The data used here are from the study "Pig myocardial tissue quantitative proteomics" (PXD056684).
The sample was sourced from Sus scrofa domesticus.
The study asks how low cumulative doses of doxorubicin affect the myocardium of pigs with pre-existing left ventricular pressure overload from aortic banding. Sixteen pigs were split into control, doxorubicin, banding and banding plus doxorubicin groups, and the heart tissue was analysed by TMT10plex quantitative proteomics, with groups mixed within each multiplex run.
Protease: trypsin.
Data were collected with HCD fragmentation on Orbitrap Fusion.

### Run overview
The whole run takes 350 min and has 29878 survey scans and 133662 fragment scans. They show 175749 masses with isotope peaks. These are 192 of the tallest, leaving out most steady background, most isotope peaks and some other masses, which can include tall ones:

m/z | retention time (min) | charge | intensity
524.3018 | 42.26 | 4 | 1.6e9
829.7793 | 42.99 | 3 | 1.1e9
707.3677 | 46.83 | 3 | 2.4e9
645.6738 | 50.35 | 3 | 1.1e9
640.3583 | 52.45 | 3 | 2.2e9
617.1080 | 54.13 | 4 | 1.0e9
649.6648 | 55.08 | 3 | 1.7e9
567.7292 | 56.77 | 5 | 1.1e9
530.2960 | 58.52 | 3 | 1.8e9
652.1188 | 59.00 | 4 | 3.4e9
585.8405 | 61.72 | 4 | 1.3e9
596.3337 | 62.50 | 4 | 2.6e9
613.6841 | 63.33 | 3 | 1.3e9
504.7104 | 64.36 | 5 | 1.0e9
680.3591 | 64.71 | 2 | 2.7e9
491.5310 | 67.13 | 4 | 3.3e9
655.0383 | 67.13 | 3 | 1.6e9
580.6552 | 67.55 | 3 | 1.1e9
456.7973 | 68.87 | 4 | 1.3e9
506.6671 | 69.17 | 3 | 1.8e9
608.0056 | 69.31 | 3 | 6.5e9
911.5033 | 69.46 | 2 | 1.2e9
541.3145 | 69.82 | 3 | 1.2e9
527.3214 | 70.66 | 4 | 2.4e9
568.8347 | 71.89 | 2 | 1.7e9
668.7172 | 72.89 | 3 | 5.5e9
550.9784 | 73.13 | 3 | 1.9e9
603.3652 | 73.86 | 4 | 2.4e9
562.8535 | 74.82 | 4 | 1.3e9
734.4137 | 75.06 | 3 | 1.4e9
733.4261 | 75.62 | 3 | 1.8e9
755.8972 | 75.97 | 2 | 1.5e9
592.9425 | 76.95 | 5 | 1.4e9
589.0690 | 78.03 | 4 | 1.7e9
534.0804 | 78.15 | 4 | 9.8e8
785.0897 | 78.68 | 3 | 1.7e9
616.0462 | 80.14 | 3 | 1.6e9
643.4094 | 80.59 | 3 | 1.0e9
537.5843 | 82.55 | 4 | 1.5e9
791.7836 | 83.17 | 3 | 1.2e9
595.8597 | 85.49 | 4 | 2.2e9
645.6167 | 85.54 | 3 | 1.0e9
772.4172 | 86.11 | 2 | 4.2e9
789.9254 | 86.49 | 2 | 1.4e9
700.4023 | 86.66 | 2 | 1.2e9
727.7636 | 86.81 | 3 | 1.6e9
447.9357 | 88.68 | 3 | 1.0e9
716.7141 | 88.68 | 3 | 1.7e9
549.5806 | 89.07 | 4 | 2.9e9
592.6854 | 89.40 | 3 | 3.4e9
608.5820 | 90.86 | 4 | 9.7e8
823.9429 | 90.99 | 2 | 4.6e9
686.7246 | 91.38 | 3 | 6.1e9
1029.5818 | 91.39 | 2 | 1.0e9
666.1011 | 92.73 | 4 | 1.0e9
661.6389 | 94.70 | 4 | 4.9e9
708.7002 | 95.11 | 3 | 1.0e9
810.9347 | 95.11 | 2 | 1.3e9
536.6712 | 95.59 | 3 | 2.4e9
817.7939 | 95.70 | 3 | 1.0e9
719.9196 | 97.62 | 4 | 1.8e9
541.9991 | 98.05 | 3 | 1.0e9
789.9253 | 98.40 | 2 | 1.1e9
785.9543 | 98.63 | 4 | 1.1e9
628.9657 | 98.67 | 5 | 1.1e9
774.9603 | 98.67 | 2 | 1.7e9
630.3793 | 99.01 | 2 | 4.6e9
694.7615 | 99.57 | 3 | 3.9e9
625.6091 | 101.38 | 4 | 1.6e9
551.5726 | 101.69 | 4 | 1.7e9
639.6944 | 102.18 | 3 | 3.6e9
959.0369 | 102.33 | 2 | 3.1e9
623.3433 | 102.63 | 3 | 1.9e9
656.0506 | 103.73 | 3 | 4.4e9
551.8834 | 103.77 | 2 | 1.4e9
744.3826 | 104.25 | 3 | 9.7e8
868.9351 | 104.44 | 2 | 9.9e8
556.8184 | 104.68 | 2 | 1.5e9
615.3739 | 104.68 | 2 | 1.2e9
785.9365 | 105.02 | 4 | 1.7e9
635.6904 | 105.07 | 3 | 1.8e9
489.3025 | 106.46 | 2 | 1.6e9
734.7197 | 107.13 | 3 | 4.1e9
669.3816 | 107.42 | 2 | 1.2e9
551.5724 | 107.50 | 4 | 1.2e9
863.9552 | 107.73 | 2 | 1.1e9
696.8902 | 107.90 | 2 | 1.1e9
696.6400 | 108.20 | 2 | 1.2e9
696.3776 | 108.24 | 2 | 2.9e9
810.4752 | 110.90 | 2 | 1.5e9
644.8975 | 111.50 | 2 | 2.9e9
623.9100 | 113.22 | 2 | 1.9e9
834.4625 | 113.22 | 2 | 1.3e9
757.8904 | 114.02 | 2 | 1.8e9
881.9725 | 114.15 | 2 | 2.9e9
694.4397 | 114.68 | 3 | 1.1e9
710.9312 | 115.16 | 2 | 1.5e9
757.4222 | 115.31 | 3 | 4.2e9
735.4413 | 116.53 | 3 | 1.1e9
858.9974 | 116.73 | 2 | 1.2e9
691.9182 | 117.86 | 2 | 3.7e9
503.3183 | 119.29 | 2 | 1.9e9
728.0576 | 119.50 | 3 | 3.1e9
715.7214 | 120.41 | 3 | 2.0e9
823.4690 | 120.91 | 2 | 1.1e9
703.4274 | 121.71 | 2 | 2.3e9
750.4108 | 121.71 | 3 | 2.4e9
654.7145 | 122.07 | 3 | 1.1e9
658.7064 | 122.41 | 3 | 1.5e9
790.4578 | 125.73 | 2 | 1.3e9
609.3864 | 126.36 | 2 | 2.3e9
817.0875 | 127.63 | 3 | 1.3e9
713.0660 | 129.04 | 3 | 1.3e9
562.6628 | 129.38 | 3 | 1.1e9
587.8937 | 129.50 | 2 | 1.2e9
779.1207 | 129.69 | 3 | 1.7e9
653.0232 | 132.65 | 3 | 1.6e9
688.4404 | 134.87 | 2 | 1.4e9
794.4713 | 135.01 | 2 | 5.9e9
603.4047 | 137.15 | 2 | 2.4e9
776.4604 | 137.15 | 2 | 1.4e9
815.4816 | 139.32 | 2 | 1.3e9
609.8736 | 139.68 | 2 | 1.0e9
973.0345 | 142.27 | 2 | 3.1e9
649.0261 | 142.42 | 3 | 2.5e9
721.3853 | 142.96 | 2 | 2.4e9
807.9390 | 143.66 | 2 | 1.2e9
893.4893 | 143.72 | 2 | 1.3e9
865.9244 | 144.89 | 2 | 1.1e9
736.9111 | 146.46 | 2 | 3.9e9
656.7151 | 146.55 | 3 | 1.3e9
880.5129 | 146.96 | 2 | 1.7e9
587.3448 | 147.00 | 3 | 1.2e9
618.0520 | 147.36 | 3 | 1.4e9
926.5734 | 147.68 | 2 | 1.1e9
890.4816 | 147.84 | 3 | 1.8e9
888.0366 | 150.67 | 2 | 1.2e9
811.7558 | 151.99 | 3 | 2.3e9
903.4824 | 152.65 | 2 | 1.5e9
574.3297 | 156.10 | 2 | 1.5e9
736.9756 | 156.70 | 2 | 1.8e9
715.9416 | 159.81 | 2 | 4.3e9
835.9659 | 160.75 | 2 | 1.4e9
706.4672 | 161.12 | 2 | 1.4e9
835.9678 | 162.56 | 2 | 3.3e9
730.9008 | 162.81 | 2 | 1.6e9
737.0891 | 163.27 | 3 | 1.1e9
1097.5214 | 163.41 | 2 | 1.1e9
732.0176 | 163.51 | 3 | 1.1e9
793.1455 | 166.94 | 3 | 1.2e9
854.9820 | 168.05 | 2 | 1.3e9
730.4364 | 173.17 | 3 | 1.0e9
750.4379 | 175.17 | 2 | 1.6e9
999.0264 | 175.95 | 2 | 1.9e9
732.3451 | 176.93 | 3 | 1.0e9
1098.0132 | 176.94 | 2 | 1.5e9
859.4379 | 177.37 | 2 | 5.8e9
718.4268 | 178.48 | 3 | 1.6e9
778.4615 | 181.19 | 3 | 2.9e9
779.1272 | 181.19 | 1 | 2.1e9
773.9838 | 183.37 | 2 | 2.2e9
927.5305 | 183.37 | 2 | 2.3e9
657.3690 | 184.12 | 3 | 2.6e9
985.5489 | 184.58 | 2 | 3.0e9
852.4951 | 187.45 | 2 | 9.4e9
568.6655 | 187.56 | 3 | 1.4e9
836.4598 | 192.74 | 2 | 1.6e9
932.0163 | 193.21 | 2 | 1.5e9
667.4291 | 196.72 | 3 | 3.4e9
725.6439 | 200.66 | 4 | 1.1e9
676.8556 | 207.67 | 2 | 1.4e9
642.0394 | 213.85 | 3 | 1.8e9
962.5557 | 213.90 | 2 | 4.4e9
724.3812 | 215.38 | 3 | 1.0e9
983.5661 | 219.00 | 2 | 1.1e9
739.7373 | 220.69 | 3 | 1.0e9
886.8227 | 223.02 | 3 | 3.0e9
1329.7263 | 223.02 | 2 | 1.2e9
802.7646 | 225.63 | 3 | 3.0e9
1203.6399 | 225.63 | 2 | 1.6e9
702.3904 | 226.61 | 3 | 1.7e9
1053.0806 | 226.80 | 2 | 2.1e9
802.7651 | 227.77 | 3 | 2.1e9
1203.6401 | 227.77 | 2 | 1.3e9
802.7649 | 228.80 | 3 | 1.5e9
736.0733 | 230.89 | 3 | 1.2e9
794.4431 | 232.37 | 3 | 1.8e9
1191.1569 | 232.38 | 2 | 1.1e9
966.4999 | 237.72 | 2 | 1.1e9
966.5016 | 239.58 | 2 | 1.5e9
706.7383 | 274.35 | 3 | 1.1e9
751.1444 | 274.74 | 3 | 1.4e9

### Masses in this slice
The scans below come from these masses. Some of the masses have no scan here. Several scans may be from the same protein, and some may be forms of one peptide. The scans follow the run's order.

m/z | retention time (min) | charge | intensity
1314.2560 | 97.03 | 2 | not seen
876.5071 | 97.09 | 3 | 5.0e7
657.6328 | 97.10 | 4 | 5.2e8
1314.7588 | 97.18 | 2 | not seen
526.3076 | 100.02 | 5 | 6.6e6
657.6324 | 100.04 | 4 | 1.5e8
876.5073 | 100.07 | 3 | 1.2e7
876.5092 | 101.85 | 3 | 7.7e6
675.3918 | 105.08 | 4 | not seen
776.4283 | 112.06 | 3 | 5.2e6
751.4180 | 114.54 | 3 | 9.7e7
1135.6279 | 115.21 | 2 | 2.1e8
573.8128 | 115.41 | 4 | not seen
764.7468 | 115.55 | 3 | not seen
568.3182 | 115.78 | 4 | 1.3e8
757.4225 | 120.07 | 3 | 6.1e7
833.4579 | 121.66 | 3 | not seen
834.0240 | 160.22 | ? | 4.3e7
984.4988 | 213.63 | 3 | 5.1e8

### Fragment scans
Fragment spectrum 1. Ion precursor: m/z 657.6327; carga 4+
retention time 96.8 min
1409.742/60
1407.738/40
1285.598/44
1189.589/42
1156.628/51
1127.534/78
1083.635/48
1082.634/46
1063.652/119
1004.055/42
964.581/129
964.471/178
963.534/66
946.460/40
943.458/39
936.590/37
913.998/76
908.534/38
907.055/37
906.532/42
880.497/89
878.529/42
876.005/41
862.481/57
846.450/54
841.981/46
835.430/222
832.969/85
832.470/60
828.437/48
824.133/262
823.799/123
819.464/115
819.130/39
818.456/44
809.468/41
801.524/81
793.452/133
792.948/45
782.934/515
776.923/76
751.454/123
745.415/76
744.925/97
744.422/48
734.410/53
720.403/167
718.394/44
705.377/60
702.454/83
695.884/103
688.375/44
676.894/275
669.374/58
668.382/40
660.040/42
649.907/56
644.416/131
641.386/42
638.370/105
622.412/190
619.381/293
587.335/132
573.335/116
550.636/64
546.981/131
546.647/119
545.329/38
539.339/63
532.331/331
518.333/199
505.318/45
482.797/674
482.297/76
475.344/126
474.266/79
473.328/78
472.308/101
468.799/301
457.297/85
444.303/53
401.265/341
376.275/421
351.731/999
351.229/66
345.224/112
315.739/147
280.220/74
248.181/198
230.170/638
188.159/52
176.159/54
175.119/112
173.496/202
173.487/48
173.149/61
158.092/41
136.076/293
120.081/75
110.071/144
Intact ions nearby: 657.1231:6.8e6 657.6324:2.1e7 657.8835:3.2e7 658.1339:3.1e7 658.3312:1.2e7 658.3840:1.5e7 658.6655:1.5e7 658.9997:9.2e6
Rank 1: (tmt)-K(tmt)DVYVPDDK(tmt)EEFVK(tmt)
How sure: near certain, 99%
Protein: Myosin-7 (MYH7, P79293)
Peak labels: F immonium 120.081, Y immonium 136.076, intact tag 230.170, b2^2 351.731, y1 376.275, b3^2 401.265, y2 475.344, b4^2 482.797, b5^2 532.331, y6^2 619.381, y3 622.412, b7^2 638.370, y7-17^2 668.382, b11^3 669.374, y7^2 676.894, b8^2 695.884, b2 702.454, b12^3 718.394, y8^2 734.410, y4 751.454, y9^2 782.934, b3 801.524, y10^2 832.470, y10^2 isotope 832.969, y5-18 862.481, y5 880.497, y11^2 913.998, a4 936.590, internal PDDK(tmt)EE 943.458, y12^2 963.534, b4 964.581, b5 1063.652

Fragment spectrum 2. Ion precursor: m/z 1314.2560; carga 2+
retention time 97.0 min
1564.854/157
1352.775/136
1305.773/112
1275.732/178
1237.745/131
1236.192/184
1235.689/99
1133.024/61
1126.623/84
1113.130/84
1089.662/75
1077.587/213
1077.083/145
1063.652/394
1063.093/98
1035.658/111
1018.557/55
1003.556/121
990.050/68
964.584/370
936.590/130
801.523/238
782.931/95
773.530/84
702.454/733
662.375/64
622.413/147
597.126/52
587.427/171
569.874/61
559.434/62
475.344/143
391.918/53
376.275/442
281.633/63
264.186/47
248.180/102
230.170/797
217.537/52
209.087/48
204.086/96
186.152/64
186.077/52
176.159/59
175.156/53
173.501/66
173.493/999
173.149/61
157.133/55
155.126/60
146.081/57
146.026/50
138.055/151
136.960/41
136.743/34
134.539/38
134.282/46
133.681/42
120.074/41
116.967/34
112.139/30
The same neutral mass as scan 1, at another charge and at about the same time. Shared peaks include that scan's b2, b3, b4, b5, y1, y2, y3 and y9^2.
Rank 1: (tmt)-K(tmt)DVYVPDDK(tmt)EEFVK(tmt)
How sure: near certain, 99%
Protein: Myosin-7 (MYH7, P79293)
Peak labels: intact tag 230.170, y1 376.275, y2 475.344, a1 559.434, b1 587.427, y3 622.413, b2 702.454, a3 773.530, y9^2 782.931, b3 801.523, a4 936.590, b4 964.584, b11^2 1003.556, a5 1035.658, b5 1063.652, b12^2 1077.083, b12^2 isotope 1077.587, b13^2 1126.623, y6 1237.745, b7 1275.732, y7 1352.775, y9 1564.854

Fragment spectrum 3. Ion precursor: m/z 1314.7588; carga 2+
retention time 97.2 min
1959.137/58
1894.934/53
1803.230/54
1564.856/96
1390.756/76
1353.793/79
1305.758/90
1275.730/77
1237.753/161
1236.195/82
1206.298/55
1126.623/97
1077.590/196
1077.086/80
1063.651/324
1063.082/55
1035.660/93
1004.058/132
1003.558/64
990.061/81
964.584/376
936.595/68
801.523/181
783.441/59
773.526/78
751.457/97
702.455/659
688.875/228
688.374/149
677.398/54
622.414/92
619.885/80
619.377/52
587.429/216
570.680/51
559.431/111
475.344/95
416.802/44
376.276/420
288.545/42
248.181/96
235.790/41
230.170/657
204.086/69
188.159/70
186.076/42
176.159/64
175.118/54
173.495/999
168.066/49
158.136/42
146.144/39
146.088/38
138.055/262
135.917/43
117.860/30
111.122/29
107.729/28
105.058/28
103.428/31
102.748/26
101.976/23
Rank 1: (tmt)-K(tmt)DVYVPDDK(tmt)EEFVK(tmt) with an M+1 precursor
How sure: near certain, 99%
Protein: Myosin-7 (MYH7, P79293)
Peak labels: intact tag 230.170, y1 376.276, y2 475.344, a1 559.431, b1 587.429, y3 622.414, b2 702.455, y4 751.457, a3 773.526, b3 801.523, a4 936.595, b4 964.584, b11^2 1003.558, b11^2 isotope 1004.058, a5 1035.660, b5 1063.651, b12^2 1077.086, b12^2 isotope 1077.590, b13^2 1126.623, y6 1237.753, b7 1275.730, parent-17^2 1305.758, b8 1390.756, y9 1564.856

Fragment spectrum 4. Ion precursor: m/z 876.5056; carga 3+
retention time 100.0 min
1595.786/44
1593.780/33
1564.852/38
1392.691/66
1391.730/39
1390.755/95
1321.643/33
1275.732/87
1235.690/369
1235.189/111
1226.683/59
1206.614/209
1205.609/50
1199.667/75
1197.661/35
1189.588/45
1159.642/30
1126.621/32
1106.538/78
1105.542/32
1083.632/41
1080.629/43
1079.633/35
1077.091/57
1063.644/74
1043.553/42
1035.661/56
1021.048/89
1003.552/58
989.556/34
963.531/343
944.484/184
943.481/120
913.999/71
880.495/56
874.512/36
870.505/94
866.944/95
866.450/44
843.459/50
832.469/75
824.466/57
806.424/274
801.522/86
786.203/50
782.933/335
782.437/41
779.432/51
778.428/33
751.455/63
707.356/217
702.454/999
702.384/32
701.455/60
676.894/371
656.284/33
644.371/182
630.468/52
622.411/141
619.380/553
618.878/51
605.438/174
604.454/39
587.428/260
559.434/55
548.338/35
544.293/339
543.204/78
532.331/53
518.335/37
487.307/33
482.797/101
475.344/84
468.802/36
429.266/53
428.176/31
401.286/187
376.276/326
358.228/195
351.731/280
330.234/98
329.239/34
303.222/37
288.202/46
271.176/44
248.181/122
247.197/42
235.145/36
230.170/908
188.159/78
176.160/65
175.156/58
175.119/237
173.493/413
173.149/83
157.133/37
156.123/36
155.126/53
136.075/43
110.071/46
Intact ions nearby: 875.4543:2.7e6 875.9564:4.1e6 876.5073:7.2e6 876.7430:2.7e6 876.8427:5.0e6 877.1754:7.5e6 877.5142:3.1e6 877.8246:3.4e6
The same neutral mass as scan 2, in a different charge state, but 3 min later. Shared peaks include that scan's b11^2, b12^2, b13^2, y1, y2, y3, y9 and y9^2.
Rank 1: (tmt)-K(tmt)DVYVPDDK(tmt)EEFVK(tmt)
How sure: near certain, 99%
Protein: Myosin-7 (MYH7, P79293)
Peak labels: Y immonium 136.075, intact tag 230.170, b2^2 351.731, y1 376.276, y2 475.344, b4^2 482.797, internal K(tmt)E 487.307, b5^2 532.331, a1 559.434, b1 587.428, y6^2 619.380, y3 622.411, y7^2 676.894, b2 702.454, y4 751.455, y9^2 782.933, b3 801.522, y10^2 832.469, parent-18^3 870.505, b9^2 874.512, y5 880.495, y11^2 913.999, y12^2 963.531, b11^2 1003.552, y13^2 1021.048, a5 1035.661, b5 1063.644, b12^2 1077.091, b13^2 1126.621, b7 1275.732, b8 1390.755, y9 1564.852
Further peaks fit a co-eluting peptide: (tmt)-QADYVPSDQDLLR (2+), giving y1 175.119, y2 288.202, y3 401.286, b2 429.266, b3 544.293, y5 644.371, b4 707.356, b5 806.424, y8 943.481, y10 1205.609

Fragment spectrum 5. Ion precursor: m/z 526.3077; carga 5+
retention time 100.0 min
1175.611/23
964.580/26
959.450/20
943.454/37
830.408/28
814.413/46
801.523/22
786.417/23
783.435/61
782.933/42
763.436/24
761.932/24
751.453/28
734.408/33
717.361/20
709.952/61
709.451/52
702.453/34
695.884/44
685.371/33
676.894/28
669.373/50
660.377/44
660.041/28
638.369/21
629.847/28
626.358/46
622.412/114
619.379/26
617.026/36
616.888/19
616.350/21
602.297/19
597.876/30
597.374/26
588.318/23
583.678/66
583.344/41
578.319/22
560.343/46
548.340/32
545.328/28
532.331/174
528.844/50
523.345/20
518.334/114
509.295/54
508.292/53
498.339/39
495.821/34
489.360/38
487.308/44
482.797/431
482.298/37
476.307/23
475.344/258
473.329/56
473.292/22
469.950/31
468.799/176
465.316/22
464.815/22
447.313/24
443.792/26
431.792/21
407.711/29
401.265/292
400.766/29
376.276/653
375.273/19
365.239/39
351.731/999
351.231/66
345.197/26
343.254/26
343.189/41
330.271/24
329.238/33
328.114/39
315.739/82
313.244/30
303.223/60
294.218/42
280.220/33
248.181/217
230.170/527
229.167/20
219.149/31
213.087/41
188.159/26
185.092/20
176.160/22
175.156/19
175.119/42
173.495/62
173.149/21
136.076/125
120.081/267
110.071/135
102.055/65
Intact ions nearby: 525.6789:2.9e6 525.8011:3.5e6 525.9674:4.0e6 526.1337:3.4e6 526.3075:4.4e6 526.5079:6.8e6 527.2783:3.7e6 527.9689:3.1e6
The same neutral mass as scan 1, in a different charge state, but 3 min later. Shared peaks include scan 1's y1, y2, y3, y4, y6^2, y7^2, y8^2 and y9^2.
Rank 1: (tmt)-K(tmt)DVYVPDDK(tmt)EEFVK(tmt)
How sure: near certain, 99%
Protein: Myosin-7 (MYH7, P79293)
Peak labels: E immonium 102.055, F immonium 120.081, Y immonium 136.076, internal PD-28 185.092, internal PD 213.087, intact tag 230.170, b1^2 294.218, internal PDD 328.114, b2^2 351.731, y1 376.276, b3^2 401.265, internal DK(tmt) 473.292, y2 475.344, b4^2 482.797, internal K(tmt)E 487.308, b5^2 532.331, b9^3 583.344, b9^3 isotope 583.678, internal DDK(tmt) 588.318, internal K(tmt)EE 616.350, y6^2 619.379, y3 622.412, b10^3 626.358, b7^2 638.369, b11^3 669.373, y7^2 676.894, internal PDDK(tmt) 685.371, b8^2 695.884, b2 702.453, internal DDK(tmt)E 717.361, y8^2 734.408, y4 751.453, y9^2 782.933, y9^2 isotope 783.435, b3 801.523, internal PDDK(tmt)E 814.413, internal PDDK(tmt)EE 943.454, b4 964.580

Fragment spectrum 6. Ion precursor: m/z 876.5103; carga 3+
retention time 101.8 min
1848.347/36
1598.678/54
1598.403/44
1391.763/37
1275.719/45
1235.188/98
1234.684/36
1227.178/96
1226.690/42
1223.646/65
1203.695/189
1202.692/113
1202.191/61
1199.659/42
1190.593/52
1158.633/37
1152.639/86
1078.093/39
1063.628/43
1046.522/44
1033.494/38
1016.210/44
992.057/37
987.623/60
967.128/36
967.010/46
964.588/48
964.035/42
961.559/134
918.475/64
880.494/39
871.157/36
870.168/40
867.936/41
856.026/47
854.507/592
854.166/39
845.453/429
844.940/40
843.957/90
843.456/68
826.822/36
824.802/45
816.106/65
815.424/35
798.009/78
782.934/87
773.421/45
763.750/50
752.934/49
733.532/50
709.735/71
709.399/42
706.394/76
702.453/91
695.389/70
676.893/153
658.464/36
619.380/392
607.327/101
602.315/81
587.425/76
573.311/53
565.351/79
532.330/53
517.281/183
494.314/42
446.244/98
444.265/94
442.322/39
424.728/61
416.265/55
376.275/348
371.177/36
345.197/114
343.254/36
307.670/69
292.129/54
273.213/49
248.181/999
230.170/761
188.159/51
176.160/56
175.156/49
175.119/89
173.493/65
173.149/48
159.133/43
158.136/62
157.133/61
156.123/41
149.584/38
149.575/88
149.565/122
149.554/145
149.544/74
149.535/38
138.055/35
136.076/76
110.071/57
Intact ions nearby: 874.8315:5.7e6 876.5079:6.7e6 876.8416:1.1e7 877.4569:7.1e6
Same neutral mass as scan 5, in a different charge state, but 2 min later. The peaks in common include scan 5's b2, b4, b5^2, y1, y6^2, y7^2 and y9^2.
Rank 1: (tmt)-K(tmt)DVYVPDDK(tmt)EEFVK(tmt)
How sure: very likely, 90%
Protein: Myosin-7 (MYH7, P79293)
Peak labels: Y immonium 136.076, intact tag 230.170, y1 376.275, b5^2 532.330, b1 587.425, y6^2 619.380, y7^2 676.893, b2 702.453, y9^2 782.934, y5 880.494, b4 964.588, b7 1275.719

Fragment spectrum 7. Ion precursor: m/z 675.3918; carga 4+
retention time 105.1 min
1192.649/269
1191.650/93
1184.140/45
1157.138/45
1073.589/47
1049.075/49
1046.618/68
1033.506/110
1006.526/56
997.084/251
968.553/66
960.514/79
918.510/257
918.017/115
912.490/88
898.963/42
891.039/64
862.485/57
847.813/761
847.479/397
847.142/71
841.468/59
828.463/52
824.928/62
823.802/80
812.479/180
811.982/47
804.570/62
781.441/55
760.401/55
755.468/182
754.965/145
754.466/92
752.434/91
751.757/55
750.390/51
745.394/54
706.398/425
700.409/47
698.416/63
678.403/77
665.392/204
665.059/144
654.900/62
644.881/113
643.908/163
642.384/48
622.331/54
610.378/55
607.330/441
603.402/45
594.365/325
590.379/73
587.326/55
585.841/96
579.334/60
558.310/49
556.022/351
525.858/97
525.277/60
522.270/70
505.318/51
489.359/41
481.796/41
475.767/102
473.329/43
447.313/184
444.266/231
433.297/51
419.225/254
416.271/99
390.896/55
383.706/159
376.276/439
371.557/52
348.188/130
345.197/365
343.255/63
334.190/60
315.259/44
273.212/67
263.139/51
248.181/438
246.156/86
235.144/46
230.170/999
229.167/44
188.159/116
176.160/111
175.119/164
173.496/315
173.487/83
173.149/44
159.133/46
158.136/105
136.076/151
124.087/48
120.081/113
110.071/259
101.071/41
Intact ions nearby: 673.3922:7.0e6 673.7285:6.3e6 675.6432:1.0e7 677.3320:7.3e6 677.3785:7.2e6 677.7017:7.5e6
Rank 1: (tmt)-DVYVPDDK(tmt)EEFVK(tmt)AK(tmt)
How sure: near certain, 99%
Protein: Myosin-7 (MYH7, P79293)
Peak labels: F immonium 120.081, Y immonium 136.076, intact tag 230.170, b1 345.197, y1 376.276, a2 416.271, b2 444.266, y2 447.313, y5^2 525.858, y8^3 556.022, a3 579.334, y6^2 590.379, y9^3 594.365, b3 607.330, y7^2 654.900, y11^3 665.059, y11^3 isotope 665.392, a4 678.403, b4 706.398, y13^3 752.434, b9^2 760.401, y3 804.570, b10^2 824.928, y9^2 891.039, y11^2 997.084, b7 1033.506, y12^2 1046.618

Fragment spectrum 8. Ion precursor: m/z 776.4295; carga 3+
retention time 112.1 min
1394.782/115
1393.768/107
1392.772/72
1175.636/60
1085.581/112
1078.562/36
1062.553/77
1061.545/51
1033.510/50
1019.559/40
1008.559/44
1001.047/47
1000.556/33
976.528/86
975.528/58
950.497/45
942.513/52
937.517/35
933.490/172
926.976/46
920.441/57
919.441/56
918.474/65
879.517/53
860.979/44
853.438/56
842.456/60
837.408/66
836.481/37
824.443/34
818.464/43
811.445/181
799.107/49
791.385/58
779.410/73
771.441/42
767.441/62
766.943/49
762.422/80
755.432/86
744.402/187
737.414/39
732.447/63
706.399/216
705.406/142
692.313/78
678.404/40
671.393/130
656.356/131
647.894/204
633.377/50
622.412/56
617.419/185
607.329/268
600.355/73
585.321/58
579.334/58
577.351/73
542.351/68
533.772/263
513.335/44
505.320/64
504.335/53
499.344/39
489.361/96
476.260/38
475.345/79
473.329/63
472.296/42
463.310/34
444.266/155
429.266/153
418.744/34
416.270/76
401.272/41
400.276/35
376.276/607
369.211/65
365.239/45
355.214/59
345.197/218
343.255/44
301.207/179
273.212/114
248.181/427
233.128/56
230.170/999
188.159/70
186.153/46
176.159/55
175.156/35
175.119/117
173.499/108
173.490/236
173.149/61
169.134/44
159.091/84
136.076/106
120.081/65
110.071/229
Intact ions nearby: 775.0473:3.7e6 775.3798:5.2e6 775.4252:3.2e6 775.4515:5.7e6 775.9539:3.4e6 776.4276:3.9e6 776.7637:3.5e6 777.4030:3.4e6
Rank 1: (tmt)-DVYVPDDK(tmt)EE(cam)FVK(tmt)
How sure: toss-up, 40%
Also possible: (tmt)-DVYVPDDK(tmt)E(cam)EFVK(tmt) [long shot, 35%]
Localization is not certain.
Protein: Myosin-7 (MYH7, P79293), if the peptide is right
Peak labels for the leading candidate: F immonium 120.081, Y immonium 136.076, intact tag 230.170, b1 345.197, y1 376.276, a2 416.270, b2 444.266, y2 475.345, a3 579.334, b3 607.329, y3 622.412, y6^2 647.894, a4 678.404, y7^2 705.406, b4 706.399, y9^2 811.445, b10^2 853.438, y10^2 860.979, b6 918.474, b11^2 926.976, y5 937.517, y11^2 942.513, b7 1033.510, y7-17 1392.772, y7-17 isotope 1393.768, y7-17 2nd isotope 1394.782

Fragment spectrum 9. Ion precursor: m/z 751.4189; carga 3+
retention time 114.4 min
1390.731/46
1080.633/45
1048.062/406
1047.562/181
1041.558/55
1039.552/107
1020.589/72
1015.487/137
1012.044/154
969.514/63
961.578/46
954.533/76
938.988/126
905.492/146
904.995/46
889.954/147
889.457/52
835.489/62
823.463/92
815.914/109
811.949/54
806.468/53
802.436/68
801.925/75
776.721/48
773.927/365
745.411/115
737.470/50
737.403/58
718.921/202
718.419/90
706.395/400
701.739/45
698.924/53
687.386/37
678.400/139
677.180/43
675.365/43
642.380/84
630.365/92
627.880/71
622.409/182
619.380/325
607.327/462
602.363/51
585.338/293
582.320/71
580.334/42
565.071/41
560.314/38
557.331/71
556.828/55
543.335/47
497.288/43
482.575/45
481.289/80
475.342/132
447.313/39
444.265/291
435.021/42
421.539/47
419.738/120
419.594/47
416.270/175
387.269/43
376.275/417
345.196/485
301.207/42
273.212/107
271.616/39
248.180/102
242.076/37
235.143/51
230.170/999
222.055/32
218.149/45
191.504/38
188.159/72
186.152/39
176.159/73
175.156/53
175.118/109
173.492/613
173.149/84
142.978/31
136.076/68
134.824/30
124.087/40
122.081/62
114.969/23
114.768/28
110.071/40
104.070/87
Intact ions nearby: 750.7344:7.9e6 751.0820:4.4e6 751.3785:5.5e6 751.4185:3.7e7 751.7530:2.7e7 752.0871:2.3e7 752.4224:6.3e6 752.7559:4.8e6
Rank 1: (tmt)-DVYVPDD(-h2o)K(tmt)EEFVK(tmt)
How sure: toss-up, 45%
Also possible: (tmt)-DVYVPD(-h2o)DK(tmt)EEFVK(tmt) [toss-up, 45%]
Localization is not certain.
Protein: Myosin-7 (MYH7, P79293)
Peak labels for the leading candidate: Y immonium 136.076, intact tag 230.170, b1 345.196, y1 376.275, a2 416.270, b2 444.265, y2 475.342, b3 607.327, y6^2 619.380, y3 622.409, a4 678.400, b4 706.395, parent-18^3 745.411, y9^2 773.927, b10^2 815.914, y10^2 823.463, b11^2 889.457, y11^2 904.995, b12^2 938.988, y12^2 954.533, b7 1015.487

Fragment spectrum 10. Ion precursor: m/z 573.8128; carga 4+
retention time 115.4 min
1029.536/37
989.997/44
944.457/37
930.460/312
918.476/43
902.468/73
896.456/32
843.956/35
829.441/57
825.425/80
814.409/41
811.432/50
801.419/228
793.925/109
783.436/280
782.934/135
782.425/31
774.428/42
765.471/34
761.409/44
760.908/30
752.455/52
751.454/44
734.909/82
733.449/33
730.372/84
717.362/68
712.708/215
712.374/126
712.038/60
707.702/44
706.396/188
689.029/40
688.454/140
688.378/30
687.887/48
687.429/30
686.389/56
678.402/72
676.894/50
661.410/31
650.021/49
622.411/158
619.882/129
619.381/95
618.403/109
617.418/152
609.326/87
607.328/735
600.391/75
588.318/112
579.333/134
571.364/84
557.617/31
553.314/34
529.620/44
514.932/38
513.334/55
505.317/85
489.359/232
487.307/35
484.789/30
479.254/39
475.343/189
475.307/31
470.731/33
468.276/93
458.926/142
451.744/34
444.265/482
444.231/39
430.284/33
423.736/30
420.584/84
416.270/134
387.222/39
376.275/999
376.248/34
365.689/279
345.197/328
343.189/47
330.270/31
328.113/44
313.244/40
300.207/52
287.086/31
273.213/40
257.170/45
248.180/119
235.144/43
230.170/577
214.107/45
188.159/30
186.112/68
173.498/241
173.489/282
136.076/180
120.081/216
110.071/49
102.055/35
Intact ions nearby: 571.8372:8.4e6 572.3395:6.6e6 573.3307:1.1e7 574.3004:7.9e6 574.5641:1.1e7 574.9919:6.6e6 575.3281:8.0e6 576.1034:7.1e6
Relative to scan 4, this peptide measures about 335.27 Da lighter. Recurring here: scan 4's y1, y2, y3 and y4. Shifted by that mass, divided by the ion's charge: that scan's y6^2 to 451.744 (y5^2 here).
Rank 1: (tmt)-DVYVPDDK(tmt)EEFVK(tmt) with a sodium ion in place of a proton (+21.982 Da); the site is not settled
How sure: very likely, 90%
Protein: Myosin-7 (MYH7, P79293)
Peak labels: E immonium 102.055, F immonium 120.081, Y immonium 136.076, intact tag 230.170, internal PDD 328.113, b1 345.197, y1 376.275, a2 416.270, y6^3 420.584, b2 444.265, y5^2 451.744, y7^3 458.926, y2 475.343, y9^3 529.620, a3 579.333, internal DDK(tmt) 588.318, b3 607.328, y3 622.411, y12^3 650.021, a4 678.402, y7^2 687.887, b4 706.396, y4-18 733.449, y4 751.454, y9^2 793.925, b6 918.476

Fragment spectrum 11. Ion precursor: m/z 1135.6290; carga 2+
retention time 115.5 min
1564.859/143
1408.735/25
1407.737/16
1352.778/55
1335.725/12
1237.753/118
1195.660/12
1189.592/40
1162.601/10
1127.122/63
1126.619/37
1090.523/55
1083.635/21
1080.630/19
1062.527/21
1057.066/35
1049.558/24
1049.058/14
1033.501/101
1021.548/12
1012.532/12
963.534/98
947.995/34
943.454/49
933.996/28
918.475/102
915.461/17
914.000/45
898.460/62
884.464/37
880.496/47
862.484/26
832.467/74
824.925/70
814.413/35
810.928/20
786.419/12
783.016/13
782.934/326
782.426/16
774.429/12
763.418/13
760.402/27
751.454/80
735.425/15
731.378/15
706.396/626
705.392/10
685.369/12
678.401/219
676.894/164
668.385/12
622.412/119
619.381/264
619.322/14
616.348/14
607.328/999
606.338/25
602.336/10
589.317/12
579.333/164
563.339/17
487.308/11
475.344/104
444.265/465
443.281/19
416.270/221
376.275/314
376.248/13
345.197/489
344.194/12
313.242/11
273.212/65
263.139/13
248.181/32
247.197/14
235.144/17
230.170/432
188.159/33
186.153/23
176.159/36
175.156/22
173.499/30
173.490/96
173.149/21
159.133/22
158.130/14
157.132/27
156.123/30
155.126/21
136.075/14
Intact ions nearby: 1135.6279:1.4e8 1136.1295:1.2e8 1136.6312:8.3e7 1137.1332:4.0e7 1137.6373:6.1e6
Compared with scan 10, the neutral mass is about 21.98 Da lighter. Recurring here: scan 10's b2, b3, b4, b6, y1, y2, y3 and y4. Shifted by that mass, divided by the ion's charge: scan 10's y7^2 to 676.894, y9^2 to 782.934.
Rank 1: (tmt)-DVYVPDDK(tmt)EEFVK(tmt)
How sure: near certain, 99%
Protein: Myosin-7 (MYH7, P79293)
Peak labels: Y immonium 136.075, intact tag 230.170, internal VY-28 235.144, internal VY 263.139, b1 345.197, y1 376.275, a2 416.270, b2 444.265, y2 475.344, internal K(tmt)E 487.308, a3 579.333, b3-18 589.317, internal DK(tmt)E 602.336, b3 607.328, internal K(tmt)EE 616.348, y6^2 619.381, y3 622.412, y7-17^2 668.385, y7^2 676.894, a4 678.401, internal PDDK(tmt) 685.369, b4 706.396, internal DK(tmt)EE 731.378, y4 751.454, b9^2 760.402, internal K(tmt)EEF 763.418, y9^2 782.934, internal PDDK(tmt)E 814.413, b10^2 824.925, y10^2 832.467, y5-18 862.484, y5 880.496, b11^2 898.460, y11^2 914.000, b6 918.475, internal PDDK(tmt)EE 943.454, b12^2 947.995, y12^2 963.534, b7 1033.501, parent-18^2 1126.619, parent-17^2 1127.122, y6 1237.753, y7 1352.778, y9 1564.859

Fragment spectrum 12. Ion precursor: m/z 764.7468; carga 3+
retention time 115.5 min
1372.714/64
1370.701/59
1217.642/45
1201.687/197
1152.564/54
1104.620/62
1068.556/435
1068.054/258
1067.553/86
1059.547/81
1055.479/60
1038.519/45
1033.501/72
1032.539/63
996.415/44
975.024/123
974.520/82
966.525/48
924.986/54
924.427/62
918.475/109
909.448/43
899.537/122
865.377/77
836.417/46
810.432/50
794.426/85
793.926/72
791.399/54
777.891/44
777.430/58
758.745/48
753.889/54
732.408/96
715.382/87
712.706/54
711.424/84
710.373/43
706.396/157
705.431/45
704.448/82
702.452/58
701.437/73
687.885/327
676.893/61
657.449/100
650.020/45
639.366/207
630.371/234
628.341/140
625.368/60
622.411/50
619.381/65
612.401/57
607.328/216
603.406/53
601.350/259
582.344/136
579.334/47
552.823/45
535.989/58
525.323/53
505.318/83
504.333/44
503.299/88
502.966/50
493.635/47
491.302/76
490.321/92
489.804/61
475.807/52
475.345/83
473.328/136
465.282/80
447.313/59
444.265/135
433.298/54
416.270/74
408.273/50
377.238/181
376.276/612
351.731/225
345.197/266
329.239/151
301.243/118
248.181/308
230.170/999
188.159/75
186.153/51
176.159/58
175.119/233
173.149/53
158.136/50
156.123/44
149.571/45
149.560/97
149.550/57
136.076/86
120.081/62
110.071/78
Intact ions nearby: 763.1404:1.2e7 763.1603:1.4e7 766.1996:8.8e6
The same neutral mass as scan 10, at another charge and at about the same time. Shared peaks include scan 10's b4, b6, y1, y2, y3, y7^2, y9^2 and y12^3.
Rank 1: (tmt)-DVYVPDDK(tmt)EEFVK(tmt), carrying a sodium ion in place of a proton (+21.982 Da) at an undetermined site
How sure: very likely, 90%
Protein: Myosin-7 (MYH7, P79293)
Peak labels: F immonium 120.081, Y immonium 136.076, intact tag 230.170, b1 345.197, y1 376.276, a2 416.270, b2 444.265, y2 475.345, a3 579.334, b3 607.328, y3 622.411, y6^2 630.371, y12^3 650.020, y7^2 687.885, b4 706.396, parent-18^3 758.745, y9^2 793.926, y9^2 isotope 794.426, b11^2 909.448, b6 918.475, y11^2 924.986, y12^2 974.520, y12^2 isotope 975.024, b7 1033.501

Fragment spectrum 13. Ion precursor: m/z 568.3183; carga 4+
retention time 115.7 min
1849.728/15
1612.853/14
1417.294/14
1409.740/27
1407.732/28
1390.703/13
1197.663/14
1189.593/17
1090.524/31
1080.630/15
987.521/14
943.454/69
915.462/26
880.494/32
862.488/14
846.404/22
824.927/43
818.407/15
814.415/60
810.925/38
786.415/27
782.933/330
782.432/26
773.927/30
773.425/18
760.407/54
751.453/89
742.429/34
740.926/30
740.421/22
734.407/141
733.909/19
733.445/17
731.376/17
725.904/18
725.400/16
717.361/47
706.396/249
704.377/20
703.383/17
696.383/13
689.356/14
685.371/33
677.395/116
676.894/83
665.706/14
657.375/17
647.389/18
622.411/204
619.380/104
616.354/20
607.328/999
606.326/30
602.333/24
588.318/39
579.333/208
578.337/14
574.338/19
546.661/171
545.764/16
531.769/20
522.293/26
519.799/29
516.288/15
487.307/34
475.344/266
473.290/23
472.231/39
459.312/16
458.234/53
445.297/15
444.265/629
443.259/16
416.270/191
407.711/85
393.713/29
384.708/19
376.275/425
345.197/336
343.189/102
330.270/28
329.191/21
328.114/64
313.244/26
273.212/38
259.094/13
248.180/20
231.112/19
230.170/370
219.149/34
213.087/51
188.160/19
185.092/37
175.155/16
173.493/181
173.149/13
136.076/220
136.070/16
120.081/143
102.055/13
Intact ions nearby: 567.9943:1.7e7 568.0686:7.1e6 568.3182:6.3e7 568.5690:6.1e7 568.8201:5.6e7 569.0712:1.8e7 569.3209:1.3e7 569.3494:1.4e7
The same neutral mass as scan 11, in a different charge state and at about the same time. Recurring here: that scan's y1, y2, y3, y4, y5, y6^2, y7^2 and y9^2.
Rank 1: (tmt)-DVYVPDDK(tmt)EEFVK(tmt)
How sure: near certain, 99%
Protein: Myosin-7 (MYH7, P79293)
Peak labels: E immonium 102.055, F immonium 120.081, Y immonium 136.076, internal PD-28 185.092, internal PD 213.087, intact tag 230.170, internal EE 259.094, internal PDD 328.114, b1 345.197, y1 376.275, a2 416.270, b2 444.265, internal DK(tmt)-28 445.297, internal K(tmt)E-28 459.312, internal DK(tmt) 473.290, y2 475.344, internal K(tmt)E 487.307, y9^3 522.293, a3 579.333, internal DDK(tmt) 588.318, internal DK(tmt)E 602.333, b3 607.328, internal K(tmt)EE 616.354, y6^2 619.380, y3 622.411, y7^2 676.894, y7^2 isotope 677.395, internal PDDK(tmt) 685.371, b4 706.396, internal DDK(tmt)E 717.361, y8-18^2 725.400, y8-18^2 isotope 725.904, internal DK(tmt)EE 731.376, y4-18 733.445, y8^2 734.407, y4 751.453, b9^2 760.407, y9-18^2 773.927, y9^2 782.933, internal PDDK(tmt)E 814.415, b10^2 824.927, y5-18 862.488, y5 880.494, internal PDDK(tmt)EE 943.454

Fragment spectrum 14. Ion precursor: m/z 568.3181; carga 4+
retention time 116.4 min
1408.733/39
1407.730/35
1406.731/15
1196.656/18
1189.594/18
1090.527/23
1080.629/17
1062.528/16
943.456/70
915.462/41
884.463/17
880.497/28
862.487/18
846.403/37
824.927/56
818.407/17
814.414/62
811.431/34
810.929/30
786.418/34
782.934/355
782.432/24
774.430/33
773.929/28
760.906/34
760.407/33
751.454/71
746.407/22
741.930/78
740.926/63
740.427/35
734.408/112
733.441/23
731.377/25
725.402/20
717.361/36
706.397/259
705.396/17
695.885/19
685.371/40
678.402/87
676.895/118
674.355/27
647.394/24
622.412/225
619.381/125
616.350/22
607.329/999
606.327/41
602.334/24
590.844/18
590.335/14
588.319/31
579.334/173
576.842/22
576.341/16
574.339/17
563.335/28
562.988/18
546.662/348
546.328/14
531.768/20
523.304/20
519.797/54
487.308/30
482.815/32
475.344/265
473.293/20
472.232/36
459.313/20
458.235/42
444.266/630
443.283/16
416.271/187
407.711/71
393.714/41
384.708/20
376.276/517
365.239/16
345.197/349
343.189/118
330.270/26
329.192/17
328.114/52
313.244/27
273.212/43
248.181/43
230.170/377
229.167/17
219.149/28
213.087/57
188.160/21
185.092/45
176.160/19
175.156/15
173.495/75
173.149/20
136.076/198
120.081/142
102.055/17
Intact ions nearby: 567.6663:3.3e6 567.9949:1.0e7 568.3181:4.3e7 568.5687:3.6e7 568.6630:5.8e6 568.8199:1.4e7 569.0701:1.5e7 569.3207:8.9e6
The same neutral mass as scan 11, in a different charge state. Shared peaks include that scan's y1, y2, y3, y4, y5, y6^2, y7^2 and y9^2.
Rank 1: (tmt)-DVYVPDDK(tmt)EEFVK(tmt)
How sure: near certain, 99%
Protein: Myosin-7 (MYH7, P79293)
Peak labels: E immonium 102.055, F immonium 120.081, Y immonium 136.076, internal PD-28 185.092, internal PD 213.087, intact tag 230.170, internal PDD 328.114, b1 345.197, y1 376.276, a2 416.271, b2 444.266, internal K(tmt)E-28 459.313, internal DK(tmt) 473.293, y2 475.344, internal K(tmt)E 487.308, a3 579.334, internal DDK(tmt) 588.319, internal DK(tmt)E 602.334, b3 607.329, internal K(tmt)EE 616.350, y6^2 619.381, y3 622.412, y7^2 676.895, a4 678.402, internal PDDK(tmt) 685.371, b8^2 695.885, b4 706.397, internal DDK(tmt)E 717.361, y8-18^2 725.402, internal DK(tmt)EE 731.377, y4-18 733.441, y8^2 734.408, y4 751.454, b9^2 760.407, b9^2 isotope 760.906, y9-18^2 773.929, y9-18^2 isotope 774.430, y9^2 782.934, internal PDDK(tmt)E 814.414, b10^2 824.927, y5-18 862.487, y5 880.497, internal PDDK(tmt)EE 943.456

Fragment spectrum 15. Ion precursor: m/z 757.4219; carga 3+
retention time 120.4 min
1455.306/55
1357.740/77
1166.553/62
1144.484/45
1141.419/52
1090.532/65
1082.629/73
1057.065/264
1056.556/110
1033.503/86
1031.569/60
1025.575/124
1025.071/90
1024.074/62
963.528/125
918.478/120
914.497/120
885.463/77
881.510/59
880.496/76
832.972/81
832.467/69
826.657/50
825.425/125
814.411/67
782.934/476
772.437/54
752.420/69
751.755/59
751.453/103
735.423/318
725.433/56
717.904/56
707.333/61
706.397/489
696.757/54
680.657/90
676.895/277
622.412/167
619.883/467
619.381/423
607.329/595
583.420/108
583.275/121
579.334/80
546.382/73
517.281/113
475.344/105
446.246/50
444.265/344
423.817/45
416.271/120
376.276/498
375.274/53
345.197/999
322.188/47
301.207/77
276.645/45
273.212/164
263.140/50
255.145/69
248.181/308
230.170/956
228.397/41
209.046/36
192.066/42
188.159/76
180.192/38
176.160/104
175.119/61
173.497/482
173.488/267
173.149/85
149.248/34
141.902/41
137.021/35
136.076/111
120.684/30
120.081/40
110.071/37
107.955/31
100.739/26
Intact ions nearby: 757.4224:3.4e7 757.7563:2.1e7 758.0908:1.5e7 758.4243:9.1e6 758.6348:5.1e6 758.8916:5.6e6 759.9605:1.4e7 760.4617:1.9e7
Same neutral mass as scan 13, in a different charge state, but 5 min later. The peaks in common include scan 13's y1, y2, y3, y4, y5, y6^2, y7^2 and y9^2.
Rank 1: (tmt)-DVYVPDDK(tmt)EEFVK(tmt)
How sure: near certain, 99%
Protein: Myosin-7 (MYH7, P79293)
Peak labels: F immonium 120.081, Y immonium 136.076, intact tag 230.170, internal VY 263.140, b1 345.197, y1 376.276, a2 416.271, b2 444.265, y2 475.344, a3 579.334, b3 607.329, y6^2 619.381, y6^2 isotope 619.883, y3 622.412, y7^2 676.895, b4 706.397, y4 751.453, y9^2 782.934, internal PDDK(tmt)E 814.411, y10^2 832.467, y10^2 isotope 832.972, y5 880.496, b6 918.478, y12^2 963.528, b7 1033.503

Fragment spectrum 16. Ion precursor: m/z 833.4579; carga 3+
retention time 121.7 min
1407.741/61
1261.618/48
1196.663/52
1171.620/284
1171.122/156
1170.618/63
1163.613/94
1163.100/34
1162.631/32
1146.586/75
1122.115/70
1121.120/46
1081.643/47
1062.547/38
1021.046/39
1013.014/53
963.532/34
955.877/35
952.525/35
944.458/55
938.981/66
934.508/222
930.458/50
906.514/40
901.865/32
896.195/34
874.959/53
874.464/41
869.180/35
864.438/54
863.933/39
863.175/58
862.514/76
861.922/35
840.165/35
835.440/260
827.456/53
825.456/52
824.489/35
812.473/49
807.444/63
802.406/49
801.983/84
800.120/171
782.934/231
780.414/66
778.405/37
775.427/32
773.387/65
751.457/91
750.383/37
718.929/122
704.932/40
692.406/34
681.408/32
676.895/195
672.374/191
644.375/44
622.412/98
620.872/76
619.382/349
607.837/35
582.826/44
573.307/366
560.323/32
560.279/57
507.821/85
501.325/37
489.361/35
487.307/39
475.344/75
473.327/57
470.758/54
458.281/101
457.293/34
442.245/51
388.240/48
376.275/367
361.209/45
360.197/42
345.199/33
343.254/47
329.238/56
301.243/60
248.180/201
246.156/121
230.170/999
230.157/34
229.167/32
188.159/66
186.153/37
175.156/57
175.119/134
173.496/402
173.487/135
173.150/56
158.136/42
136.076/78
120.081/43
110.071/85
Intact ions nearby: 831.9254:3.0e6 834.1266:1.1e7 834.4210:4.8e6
Compared with scan 4, this peptide measures about 129.14 Da lighter. The peaks in common include that scan's y2, y3, y4, y6^2, y7^2, y9^2, y12^2 and y13^2. Shifted by that mass: that scan's b1 to 458.281, b2 to 573.307, b3 to 672.374, b5 to 934.508, b7 to 1146.586.
Rank 1: (tmt)-K(succ)DVYVPDDK(tmt)EEFVK(tmt)
How sure: very likely, 90%
Protein: Myosin-7 (MYH7, P79293)
Peak labels: F immonium 120.081, Y immonium 136.076, intact tag 230.170, y1 376.275, b1 458.281, y2 475.344, b2 573.307, y6^2 619.382, y3 622.412, a3 644.375, b3 672.374, y7^2 676.895, y4 751.457, y9^2 782.934, a4 807.444, parent-18^3 827.456, b4 835.440, b10^2 874.464, b10^2 isotope 874.959, a5 906.514, b5 934.508, b11^2 938.981, y12^2 963.532, y13^2 1021.046, b7 1146.586, b8 1261.618

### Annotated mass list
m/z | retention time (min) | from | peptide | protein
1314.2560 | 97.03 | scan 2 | (tmt)-K(tmt)DVYVPDDK(tmt)EEFVK(tmt) | MYH7
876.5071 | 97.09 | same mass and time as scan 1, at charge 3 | (tmt)-K(tmt)DVYVPDDK(tmt)EEFVK(tmt) | MYH7
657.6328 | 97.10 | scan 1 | (tmt)-K(tmt)DVYVPDDK(tmt)EEFVK(tmt) | MYH7
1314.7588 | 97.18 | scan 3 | (tmt)-K(tmt)DVYVPDDK(tmt)EEFVK(tmt) with an M+1 precursor | MYH7
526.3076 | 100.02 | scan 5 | (tmt)-K(tmt)DVYVPDDK(tmt)EEFVK(tmt) | MYH7
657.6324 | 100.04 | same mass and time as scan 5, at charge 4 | (tmt)-K(tmt)DVYVPDDK(tmt)EEFVK(tmt) | MYH7
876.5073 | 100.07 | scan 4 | (tmt)-K(tmt)DVYVPDDK(tmt)EEFVK(tmt) | MYH7
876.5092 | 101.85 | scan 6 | (tmt)-K(tmt)DVYVPDDK(tmt)EEFVK(tmt) | MYH7
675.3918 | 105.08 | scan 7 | (tmt)-DVYVPDDK(tmt)EEFVK(tmt)AK(tmt) | MYH7
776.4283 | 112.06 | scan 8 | (tmt)-DVYVPDDK(tmt)EE(cam)FVK(tmt) (only a guess) | MYH7, if the peptide is right
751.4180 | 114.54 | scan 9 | (tmt)-DVYVPDD(-h2o)K(tmt)EEFVK(tmt) (site uncertain) | MYH7
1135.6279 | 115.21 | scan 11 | (tmt)-DVYVPDDK(tmt)EEFVK(tmt) | MYH7
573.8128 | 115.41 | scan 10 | (tmt)-DVYVPDDK(tmt)EEFVK(tmt) and a sodium ion in place of a proton (+21.982 Da), position not fixed by the fragments | MYH7
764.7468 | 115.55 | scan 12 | (tmt)-DVYVPDDK(tmt)EEFVK(tmt) plus a sodium ion in place of a proton (+21.982 Da), site not determined | MYH7
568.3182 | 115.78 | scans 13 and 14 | (tmt)-DVYVPDDK(tmt)EEFVK(tmt) | MYH7
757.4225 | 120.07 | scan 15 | (tmt)-DVYVPDDK(tmt)EEFVK(tmt) | MYH7
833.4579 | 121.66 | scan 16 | (tmt)-K(succ)DVYVPDDK(tmt)EEFVK(tmt) | MYH7
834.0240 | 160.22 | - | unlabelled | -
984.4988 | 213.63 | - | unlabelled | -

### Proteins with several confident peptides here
- Scans 1, 2, 3, 4, 5, 6, 7, 9, 10, 11, 12, 13, 14, 15 and 16: 3 peptides of Myosin-7 (MYH7, P79293). These scans cover residues 35-50 of its 1935 residues. Scan 8 may belong here too.